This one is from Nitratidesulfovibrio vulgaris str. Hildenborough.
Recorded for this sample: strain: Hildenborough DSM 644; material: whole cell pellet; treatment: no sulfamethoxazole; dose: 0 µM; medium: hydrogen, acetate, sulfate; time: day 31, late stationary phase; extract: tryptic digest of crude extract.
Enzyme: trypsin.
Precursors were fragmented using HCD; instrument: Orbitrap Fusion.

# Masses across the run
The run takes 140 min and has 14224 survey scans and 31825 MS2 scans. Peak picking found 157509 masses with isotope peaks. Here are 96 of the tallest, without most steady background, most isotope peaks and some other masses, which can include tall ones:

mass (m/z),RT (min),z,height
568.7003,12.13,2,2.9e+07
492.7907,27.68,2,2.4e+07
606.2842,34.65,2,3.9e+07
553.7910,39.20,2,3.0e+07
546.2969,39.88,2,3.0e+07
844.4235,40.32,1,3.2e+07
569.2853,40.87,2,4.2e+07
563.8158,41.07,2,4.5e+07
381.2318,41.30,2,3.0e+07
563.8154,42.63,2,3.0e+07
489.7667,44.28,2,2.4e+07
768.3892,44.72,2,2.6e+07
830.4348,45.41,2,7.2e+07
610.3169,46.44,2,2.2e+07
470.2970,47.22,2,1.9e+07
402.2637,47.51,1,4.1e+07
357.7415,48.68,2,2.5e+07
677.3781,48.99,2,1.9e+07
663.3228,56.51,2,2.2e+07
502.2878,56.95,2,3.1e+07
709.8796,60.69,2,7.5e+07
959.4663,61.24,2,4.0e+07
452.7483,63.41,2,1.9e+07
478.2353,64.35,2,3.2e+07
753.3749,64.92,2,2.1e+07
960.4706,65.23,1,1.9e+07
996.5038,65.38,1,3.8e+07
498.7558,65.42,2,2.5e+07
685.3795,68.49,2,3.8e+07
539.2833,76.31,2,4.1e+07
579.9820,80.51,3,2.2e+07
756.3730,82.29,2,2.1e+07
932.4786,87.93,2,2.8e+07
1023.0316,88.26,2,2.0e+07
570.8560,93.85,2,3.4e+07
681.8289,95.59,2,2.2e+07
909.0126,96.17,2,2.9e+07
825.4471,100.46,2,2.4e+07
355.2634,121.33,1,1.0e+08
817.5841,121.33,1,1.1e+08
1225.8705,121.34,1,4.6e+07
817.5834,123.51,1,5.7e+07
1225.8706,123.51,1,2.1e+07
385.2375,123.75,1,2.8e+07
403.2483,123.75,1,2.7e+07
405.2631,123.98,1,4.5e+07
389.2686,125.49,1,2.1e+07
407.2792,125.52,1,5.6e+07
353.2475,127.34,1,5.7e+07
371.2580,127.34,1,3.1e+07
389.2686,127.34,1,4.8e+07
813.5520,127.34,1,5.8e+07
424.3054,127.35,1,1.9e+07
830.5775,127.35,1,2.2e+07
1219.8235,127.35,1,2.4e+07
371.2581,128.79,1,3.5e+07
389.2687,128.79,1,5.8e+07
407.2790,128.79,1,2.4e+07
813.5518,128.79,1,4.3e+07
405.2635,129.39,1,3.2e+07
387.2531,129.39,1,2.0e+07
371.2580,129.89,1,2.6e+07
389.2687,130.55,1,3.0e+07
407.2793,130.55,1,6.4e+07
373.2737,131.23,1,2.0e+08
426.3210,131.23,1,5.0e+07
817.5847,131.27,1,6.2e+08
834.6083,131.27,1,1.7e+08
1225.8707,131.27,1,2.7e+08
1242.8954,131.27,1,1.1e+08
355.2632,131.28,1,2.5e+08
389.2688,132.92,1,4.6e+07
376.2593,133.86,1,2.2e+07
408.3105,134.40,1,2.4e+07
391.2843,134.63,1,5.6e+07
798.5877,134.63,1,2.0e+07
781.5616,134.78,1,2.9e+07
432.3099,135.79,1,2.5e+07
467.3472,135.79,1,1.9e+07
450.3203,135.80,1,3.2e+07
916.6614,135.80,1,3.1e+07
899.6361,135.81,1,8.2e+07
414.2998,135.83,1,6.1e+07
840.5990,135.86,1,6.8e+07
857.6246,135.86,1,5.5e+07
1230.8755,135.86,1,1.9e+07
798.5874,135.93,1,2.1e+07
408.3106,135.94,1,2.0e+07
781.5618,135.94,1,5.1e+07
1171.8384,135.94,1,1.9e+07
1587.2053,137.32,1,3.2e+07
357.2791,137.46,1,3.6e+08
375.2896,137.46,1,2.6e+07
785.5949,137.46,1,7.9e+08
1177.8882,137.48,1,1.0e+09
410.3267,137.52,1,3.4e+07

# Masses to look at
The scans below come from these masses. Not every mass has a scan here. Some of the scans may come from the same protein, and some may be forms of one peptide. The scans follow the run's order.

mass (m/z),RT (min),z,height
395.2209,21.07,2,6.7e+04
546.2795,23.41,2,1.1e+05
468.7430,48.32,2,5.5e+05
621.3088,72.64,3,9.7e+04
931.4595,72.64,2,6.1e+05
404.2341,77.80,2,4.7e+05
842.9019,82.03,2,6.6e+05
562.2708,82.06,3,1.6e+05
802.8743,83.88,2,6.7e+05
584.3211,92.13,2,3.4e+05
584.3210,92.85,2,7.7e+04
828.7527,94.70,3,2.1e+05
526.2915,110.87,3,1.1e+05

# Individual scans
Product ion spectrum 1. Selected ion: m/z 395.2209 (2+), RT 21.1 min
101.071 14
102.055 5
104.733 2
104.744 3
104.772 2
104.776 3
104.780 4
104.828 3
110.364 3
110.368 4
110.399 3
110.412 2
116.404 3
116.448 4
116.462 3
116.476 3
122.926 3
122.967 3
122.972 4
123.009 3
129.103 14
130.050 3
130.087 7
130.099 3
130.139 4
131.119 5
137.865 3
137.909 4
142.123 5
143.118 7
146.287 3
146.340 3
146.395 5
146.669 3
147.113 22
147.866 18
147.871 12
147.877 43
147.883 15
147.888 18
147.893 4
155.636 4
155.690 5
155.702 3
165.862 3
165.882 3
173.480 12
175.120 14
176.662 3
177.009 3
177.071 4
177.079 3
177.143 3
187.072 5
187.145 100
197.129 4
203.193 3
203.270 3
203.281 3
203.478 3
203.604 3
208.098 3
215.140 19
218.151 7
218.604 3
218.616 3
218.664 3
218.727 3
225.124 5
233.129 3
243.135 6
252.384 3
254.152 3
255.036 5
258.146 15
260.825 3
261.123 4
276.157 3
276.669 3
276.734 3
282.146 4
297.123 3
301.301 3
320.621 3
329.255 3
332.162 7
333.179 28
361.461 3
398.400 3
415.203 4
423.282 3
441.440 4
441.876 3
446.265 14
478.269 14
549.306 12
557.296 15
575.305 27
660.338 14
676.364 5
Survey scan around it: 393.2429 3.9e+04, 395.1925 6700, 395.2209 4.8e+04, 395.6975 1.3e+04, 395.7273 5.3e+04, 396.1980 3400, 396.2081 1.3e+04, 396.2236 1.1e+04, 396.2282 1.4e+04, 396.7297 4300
Best candidate: TIELGEK
Match confidence: probable
Next best: nothing close
From: Glutamine synthetase, type III (glnN, Q72CM5)
Annotated peaks:
102.055,immonium E
129.103,y1-H2O
130.087,y1-NH3
147.113,y1
187.145,a2
197.129,b2-H2O
215.140,b2
258.146,y2-H2O
276.157,y2
333.179,y3
446.265,y4
557.296,y5-H2O
575.305,y5

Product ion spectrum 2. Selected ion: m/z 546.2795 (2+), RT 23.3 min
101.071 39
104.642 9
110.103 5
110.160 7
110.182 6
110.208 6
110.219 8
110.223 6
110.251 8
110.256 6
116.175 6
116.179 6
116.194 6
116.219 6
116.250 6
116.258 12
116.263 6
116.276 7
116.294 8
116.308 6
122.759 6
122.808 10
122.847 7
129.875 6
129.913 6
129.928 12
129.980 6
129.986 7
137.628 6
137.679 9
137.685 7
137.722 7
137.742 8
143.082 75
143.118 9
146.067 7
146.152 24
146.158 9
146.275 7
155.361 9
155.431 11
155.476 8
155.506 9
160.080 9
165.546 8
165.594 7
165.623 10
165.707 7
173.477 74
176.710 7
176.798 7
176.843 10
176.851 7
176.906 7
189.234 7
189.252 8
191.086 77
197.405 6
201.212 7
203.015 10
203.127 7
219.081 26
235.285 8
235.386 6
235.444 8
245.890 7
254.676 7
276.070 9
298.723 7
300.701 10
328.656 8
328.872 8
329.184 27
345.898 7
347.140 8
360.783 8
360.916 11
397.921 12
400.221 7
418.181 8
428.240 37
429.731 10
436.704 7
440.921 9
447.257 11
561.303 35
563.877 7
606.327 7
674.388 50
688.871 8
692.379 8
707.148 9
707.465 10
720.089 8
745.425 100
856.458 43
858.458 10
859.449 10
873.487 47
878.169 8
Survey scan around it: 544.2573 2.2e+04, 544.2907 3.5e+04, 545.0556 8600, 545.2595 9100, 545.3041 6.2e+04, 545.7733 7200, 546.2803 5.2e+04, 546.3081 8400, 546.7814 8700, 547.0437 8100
Best candidate: SMQALNTQAK
Match confidence: confident
Next best: nothing close
From: Glutamine synthetase, type III (glnN, Q72CM5)
Annotated peaks:
101.071,immonium Q
191.086,a2
219.081,b2
329.184,y3-NH3
347.140,b3
400.221,int. ALNT
418.181,b4
428.240,y8-H2O++
447.257,y4
561.303,y5
674.388,y6
745.425,y7
856.458,y8-NH3
873.487,y8

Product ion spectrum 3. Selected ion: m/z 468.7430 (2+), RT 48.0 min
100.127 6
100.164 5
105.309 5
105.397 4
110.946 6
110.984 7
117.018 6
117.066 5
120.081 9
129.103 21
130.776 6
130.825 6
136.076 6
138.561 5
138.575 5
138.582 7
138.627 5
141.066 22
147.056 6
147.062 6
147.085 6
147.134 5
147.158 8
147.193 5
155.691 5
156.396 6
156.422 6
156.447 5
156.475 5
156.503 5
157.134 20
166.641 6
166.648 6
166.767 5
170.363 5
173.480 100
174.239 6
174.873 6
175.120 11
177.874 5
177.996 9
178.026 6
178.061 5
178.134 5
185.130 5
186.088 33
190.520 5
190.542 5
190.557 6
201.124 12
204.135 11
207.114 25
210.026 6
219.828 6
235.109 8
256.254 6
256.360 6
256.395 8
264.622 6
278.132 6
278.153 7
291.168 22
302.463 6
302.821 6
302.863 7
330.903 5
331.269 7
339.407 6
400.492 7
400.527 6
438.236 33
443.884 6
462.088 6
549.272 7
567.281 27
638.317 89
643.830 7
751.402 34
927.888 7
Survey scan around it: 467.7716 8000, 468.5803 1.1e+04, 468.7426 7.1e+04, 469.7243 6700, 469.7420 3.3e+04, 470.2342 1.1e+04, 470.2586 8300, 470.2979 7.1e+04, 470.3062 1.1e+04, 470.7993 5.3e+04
Best candidate: GGALAEFSGK
Match confidence: confident
Next best: nothing close
From: Glutamine synthetase, type III (glnN, Q72CM5)
Annotated peaks:
120.081,immonium F
129.103,y1-H2O
186.088,b3
204.135,y2
291.168,y3
438.236,y4
549.272,y5-H2O
567.281,y5
638.317,y6
751.402,y7

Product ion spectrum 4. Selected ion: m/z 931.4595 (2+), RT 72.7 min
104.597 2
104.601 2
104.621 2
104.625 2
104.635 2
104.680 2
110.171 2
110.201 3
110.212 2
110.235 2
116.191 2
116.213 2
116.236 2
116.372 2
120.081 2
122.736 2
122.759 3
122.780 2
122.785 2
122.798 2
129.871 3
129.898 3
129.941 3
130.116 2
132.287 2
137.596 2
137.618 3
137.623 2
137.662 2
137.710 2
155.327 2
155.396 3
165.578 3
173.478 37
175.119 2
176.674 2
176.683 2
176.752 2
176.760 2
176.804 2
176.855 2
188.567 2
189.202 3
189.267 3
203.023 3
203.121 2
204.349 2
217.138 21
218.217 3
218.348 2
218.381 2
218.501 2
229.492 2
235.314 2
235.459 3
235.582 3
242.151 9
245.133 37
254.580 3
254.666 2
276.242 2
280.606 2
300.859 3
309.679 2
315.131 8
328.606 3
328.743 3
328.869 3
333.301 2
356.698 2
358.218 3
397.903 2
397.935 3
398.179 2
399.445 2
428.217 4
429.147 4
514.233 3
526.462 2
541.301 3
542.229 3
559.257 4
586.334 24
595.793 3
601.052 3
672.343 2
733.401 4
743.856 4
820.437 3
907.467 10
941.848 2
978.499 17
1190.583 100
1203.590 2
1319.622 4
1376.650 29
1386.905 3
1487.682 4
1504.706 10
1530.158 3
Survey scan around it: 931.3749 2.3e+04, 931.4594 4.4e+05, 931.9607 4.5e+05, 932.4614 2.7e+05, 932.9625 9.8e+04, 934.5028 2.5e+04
Best candidate: MLIQGEPDASSFPSGGLR
Match confidence: confident
Next best: nothing close
From: Glutamine synthetase, type III (glnN, Q72CM5)
Annotated peaks:
120.081,immonium F
175.119,y1
217.138,a2
242.151,int. IQ
245.133,b2
315.131,int. QGE
358.218,b3
428.217,int. IQGE
586.334,y6
595.793,y12++
672.343,b6
733.401,y7
743.856,y15-H2O++
820.437,y8
907.467,y9
978.499,y10
1190.583,y12
1319.622,y13
1376.650,y14
1487.682,y15-NH3
1504.706,y15

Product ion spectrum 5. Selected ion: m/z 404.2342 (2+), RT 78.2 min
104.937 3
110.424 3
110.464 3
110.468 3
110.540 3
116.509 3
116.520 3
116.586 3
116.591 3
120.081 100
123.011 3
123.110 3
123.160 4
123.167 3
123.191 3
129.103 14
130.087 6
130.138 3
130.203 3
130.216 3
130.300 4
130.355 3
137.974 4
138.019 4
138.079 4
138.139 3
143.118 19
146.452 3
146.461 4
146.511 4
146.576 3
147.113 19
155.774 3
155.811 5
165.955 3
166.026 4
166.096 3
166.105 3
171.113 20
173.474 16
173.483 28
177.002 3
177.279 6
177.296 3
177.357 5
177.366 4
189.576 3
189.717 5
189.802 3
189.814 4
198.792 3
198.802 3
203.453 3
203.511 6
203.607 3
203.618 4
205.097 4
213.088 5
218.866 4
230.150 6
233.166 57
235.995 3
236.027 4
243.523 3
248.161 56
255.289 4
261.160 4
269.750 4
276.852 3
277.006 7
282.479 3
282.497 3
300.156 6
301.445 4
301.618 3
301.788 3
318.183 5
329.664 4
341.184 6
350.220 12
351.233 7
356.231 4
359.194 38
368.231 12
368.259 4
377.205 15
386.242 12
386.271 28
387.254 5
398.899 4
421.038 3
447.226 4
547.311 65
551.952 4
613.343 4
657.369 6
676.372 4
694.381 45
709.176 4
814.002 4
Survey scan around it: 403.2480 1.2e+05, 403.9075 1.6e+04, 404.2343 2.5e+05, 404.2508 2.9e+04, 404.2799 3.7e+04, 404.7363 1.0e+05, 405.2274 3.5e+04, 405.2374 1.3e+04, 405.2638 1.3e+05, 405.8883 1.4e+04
Best candidate: LFGIETK
Match confidence: confident
Next best: nothing close
From: Glutamine synthetase, type III (glnN, Q72CM5)
Annotated peaks:
120.081,immonium F
129.103,y1-H2O
130.087,y1-NH3
143.118,int. GI-CO
147.113,y1
171.113,int. GI
205.097,int. FG
230.150,y2-H2O
233.166,a2
248.161,y2
261.160,b2
300.156,int. GIE
318.183,b3
359.194,y3-H2O
377.205,y3
447.226,int. FGIE
547.311,y5
676.372,y6-H2O
694.381,y6

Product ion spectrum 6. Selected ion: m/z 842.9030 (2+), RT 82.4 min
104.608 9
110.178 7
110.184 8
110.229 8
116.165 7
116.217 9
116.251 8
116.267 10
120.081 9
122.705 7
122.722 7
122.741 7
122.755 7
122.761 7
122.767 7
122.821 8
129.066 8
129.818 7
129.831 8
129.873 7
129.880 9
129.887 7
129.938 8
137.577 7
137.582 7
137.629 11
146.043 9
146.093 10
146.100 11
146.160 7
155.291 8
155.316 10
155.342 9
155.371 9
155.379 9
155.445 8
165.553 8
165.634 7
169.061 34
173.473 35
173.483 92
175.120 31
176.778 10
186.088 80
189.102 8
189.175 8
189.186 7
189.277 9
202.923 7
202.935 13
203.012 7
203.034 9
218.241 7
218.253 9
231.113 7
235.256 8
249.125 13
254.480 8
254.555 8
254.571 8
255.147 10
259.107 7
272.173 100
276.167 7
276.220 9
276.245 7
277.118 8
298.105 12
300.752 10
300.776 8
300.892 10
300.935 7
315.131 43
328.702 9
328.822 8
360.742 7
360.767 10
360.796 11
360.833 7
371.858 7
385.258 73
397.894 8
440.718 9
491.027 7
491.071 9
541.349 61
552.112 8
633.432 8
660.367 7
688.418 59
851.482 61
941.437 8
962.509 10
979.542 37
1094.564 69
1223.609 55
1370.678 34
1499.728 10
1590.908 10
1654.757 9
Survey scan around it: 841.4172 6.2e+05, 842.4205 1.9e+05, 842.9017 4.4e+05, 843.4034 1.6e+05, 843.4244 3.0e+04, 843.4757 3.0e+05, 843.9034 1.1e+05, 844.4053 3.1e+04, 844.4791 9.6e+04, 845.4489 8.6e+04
Best candidate: GQEFEDQYFGVIPR
Match confidence: confident
Next best: nothing close
From: Glutamine synthetase, type III (glnN, Q72CM5)
Annotated peaks:
120.081,immonium F
169.061,b2-NH3
175.120,y1
186.088,b2
249.125,int. EF-CO
255.147,y2-NH3
259.107,int. EF-H2O
272.173,y2
277.118,int. EF
298.105,b3-NH3
315.131,b3
385.258,y3
541.349,y5
688.418,y6
851.482,y7
962.509,y8-NH3
979.542,y8
1094.564,y9
1223.609,y10
1370.678,y11
1499.728,y12

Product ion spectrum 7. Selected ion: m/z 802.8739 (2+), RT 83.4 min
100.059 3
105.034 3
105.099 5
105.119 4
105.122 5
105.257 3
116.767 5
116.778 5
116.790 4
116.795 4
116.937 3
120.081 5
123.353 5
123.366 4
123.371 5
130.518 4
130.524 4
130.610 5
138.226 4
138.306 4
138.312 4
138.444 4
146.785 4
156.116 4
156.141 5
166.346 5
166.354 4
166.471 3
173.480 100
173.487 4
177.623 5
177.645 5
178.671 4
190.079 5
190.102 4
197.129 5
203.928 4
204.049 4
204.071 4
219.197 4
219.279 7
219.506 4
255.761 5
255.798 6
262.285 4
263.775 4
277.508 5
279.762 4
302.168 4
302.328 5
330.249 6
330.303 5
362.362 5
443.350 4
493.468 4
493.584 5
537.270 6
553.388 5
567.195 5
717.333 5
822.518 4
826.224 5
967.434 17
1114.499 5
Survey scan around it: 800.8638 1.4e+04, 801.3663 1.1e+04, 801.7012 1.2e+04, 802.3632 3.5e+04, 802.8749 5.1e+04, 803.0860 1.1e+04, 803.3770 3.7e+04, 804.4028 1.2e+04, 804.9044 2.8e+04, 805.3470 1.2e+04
Best candidate: LTEFFGC[Carbamidomethyl]NVFNEK
Match confidence: probable
Next best: nothing close
From: Glutamine synthetase, type III (glnN, Q72CM5)
Annotated peaks:
120.081,immonium F
197.129,b2-H2O
537.270,y4
967.434,y8
1114.499,y9

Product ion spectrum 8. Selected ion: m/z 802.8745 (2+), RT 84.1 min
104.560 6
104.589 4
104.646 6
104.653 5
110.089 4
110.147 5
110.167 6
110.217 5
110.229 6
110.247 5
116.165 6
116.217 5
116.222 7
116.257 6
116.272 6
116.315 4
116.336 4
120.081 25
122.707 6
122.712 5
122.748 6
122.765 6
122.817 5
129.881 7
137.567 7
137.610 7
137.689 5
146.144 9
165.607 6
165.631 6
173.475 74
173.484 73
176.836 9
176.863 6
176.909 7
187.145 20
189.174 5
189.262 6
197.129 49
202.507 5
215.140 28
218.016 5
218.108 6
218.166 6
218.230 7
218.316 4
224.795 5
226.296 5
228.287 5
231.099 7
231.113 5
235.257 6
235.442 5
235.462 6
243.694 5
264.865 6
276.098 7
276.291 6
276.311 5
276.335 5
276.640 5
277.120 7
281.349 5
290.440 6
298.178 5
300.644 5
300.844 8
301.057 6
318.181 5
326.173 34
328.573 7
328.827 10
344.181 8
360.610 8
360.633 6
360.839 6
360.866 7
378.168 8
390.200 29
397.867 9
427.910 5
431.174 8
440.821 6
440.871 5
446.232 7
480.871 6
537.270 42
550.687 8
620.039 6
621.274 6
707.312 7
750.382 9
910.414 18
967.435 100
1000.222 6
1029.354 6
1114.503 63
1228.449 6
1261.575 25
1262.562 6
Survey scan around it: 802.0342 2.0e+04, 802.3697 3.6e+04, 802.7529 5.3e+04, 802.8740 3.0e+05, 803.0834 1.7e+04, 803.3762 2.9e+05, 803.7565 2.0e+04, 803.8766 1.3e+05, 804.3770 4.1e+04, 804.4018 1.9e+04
Same precursor as scan 7. Recurring here: scan 7's y4, y8 and y9.
Best candidate: LTEFFGC[Carbamidomethyl]NVFNEK
Match confidence: confident
Next best: nothing close
From: Glutamine synthetase, type III (glnN, Q72CM5)
Annotated peaks:
120.081,immonium F
187.145,a2
197.129,b2-H2O
215.140,b2
231.099,int. TE
277.120,int. EF
326.173,b3-H2O
344.181,b3
378.168,int. TEF
390.200,y3
431.174,int. GC[Carbamidomethyl]NV
537.270,y4
750.382,y6
910.414,y7
967.435,y8
1114.503,y9
1261.575,y10

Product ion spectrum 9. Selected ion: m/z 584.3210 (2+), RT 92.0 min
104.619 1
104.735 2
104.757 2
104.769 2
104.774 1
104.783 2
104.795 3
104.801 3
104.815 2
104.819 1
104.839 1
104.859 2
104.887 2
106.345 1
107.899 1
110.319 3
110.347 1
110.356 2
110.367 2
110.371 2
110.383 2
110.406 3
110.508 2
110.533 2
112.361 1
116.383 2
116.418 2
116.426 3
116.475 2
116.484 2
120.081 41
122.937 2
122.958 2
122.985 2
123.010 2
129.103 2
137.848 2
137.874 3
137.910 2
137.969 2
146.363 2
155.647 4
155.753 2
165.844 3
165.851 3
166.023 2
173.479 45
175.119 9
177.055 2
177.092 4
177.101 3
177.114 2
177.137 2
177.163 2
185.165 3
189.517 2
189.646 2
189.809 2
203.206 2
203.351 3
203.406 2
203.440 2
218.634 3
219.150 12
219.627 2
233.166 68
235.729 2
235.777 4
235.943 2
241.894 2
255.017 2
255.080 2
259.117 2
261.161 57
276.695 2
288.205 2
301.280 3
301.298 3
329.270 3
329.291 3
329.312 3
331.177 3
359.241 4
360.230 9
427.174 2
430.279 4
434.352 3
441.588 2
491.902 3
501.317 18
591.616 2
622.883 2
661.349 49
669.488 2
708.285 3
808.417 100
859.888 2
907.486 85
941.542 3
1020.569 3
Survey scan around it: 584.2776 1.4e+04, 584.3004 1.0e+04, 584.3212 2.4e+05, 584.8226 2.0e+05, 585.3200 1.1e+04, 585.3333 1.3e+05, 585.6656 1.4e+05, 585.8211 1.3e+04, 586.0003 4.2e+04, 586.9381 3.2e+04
Best candidate: FLVFC[Carbamidomethyl]AAAIR
Match confidence: confident
Next best: nothing close
From: Glutamine synthetase, type III (glnN, Q72CM5)
Annotated peaks:
120.081,immonium F
175.119,y1
233.166,a2
261.161,b2
288.205,y2
331.177,y6++
359.241,y3
360.230,b3
430.279,y4
501.317,y5
661.349,y6
808.417,y7
907.486,y8
1020.569,y9

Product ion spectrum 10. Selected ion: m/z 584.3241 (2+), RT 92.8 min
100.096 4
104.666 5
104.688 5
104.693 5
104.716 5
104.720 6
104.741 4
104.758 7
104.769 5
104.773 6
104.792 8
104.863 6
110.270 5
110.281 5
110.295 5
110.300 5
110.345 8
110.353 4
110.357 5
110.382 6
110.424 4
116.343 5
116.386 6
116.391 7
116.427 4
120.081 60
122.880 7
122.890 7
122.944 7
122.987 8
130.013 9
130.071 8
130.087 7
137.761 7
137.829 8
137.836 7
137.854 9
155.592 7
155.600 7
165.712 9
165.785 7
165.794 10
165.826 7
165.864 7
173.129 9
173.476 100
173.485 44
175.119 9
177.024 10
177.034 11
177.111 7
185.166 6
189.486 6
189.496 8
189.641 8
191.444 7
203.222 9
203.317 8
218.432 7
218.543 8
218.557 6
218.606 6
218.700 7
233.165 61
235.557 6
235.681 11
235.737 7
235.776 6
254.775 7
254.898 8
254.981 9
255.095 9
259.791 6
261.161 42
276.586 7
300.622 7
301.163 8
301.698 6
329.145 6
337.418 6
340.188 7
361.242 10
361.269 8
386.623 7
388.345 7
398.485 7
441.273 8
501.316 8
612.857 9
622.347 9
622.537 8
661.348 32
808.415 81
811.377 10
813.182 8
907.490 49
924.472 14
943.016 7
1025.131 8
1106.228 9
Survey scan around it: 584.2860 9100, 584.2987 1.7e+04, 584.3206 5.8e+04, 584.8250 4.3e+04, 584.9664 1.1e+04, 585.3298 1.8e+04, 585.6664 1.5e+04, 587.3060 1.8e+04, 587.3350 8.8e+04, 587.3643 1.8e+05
Same precursor as scan 9. The peaks in common include scan 9's b2, y1, y5, y6, y7 and y8.
Best candidate: FLVFC[Carbamidomethyl]AAAIR
Match confidence: probable
Next best: nothing close
From: Glutamine synthetase, type III (glnN, Q72CM5)
Annotated peaks:
120.081,immonium F
175.119,y1
233.165,a2
261.161,b2
501.316,y5
661.348,y6
808.415,y7
907.490,y8

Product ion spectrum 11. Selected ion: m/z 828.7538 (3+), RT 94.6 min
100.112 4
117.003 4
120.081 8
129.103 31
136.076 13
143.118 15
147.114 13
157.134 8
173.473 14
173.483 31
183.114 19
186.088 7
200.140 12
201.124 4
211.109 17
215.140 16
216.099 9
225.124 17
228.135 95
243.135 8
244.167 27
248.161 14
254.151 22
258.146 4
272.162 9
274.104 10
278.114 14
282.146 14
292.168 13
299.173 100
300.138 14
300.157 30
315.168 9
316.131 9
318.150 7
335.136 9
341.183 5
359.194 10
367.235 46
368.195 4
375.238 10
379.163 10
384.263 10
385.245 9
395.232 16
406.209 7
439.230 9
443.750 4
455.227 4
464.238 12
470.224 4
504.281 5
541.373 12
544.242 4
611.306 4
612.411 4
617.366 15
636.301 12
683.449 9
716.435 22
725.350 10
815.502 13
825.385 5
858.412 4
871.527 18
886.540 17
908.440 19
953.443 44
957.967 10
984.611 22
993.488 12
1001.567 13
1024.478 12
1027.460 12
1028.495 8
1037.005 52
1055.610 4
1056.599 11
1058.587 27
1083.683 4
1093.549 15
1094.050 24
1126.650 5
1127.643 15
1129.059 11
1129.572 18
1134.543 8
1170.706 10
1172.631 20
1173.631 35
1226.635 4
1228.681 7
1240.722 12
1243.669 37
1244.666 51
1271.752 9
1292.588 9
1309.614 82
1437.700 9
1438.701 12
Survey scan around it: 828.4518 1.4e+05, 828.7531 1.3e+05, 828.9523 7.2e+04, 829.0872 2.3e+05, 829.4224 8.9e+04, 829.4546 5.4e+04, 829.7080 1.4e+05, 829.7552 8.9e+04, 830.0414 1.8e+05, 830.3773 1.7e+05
Best candidate: LNAISAVTNYKPSTAPMNFSETK
Match confidence: confident
Next best: nothing close
From: Glutamine synthetase, type III (glnN, Q72CM5)
Annotated peaks:
120.081,immonium F
129.103,y1-H2O
136.076,immonium Y
147.114,y1
200.140,a2
211.109,b2-NH3
228.135,b2
248.161,y2
254.151,int. AIS-H2O
258.146,int. SAV
272.162,int. AIS
282.146,b3-NH3
299.173,b3
300.138,int. APM
315.168,int. VTN
359.194,y3-H2O
379.163,int. TNY
395.232,b4-NH3
406.209,int. NYK
464.238,y4
611.306,y5
725.350,y6
908.440,y16++
953.443,y8
957.967,y17++
993.488,y18++
1024.478,y9
1028.495,y19-NH3++
1037.005,y19++
1093.549,y20++
1094.050,y20++ 13C
1129.059,y21++
1292.588,y12-NH3
1309.614,y12
1437.700,y13
1438.701,y13 13C

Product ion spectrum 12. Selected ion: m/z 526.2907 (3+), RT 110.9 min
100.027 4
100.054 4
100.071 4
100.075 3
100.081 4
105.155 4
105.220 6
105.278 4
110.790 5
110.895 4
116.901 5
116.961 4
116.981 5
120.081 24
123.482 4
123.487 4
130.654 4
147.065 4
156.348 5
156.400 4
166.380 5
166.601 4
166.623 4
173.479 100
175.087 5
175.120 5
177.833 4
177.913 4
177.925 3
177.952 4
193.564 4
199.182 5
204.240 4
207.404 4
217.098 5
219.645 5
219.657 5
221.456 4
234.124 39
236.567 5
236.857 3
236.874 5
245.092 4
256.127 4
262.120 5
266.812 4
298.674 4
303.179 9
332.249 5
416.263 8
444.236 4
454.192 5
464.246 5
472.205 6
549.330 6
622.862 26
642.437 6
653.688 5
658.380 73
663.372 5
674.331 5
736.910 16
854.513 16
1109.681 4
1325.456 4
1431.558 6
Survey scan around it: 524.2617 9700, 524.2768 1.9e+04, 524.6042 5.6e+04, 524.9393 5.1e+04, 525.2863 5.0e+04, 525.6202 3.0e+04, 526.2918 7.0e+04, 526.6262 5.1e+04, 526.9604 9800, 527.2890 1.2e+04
Best candidate: NFAFSRPDLLIAGR
Match confidence: confident
Next best: nothing close
From: Glutamine synthetase, type III (glnN, Q72CM5)
Annotated peaks:
120.081,immonium F
175.120,y1
234.124,a2
245.092,b2-NH3
262.120,b2
303.179,y3
416.263,y4
549.330,y10++
622.862,y11++
642.437,y6
658.380,y12++
854.513,y8

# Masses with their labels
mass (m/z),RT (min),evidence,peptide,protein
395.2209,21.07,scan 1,TIELGEK,glnN
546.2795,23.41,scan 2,SMQALNTQAK,glnN
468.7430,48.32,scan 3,GGALAEFSGK,glnN
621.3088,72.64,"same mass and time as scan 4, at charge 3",MLIQGEPDASSFPSGGLR,glnN
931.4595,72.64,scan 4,MLIQGEPDASSFPSGGLR,glnN
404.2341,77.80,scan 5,LFGIETK,glnN
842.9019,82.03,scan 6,GQEFEDQYFGVIPR,glnN
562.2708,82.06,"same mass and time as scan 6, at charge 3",GQEFEDQYFGVIPR,glnN
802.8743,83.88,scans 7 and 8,LTEFFGC[Carbamidomethyl]NVFNEK,glnN
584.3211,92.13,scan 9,FLVFC[Carbamidomethyl]AAAIR,glnN
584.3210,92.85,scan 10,FLVFC[Carbamidomethyl]AAAIR,glnN
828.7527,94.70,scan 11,LNAISAVTNYKPSTAPMNFSETK,glnN
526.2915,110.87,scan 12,NFAFSRPDLLIAGR,glnN

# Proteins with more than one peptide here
- Scans 1, 2, 3, 4, 5, 6, 7, 8, 9, 10, 11 and 12: 10 peptides of Glutamine synthetase, type III (glnN, Q72CM5). These scans cover residues 8-43, 60-66, 116-143, 194-203, 208-214, 233-246, 256-269 and 377-386 of its 726 residues.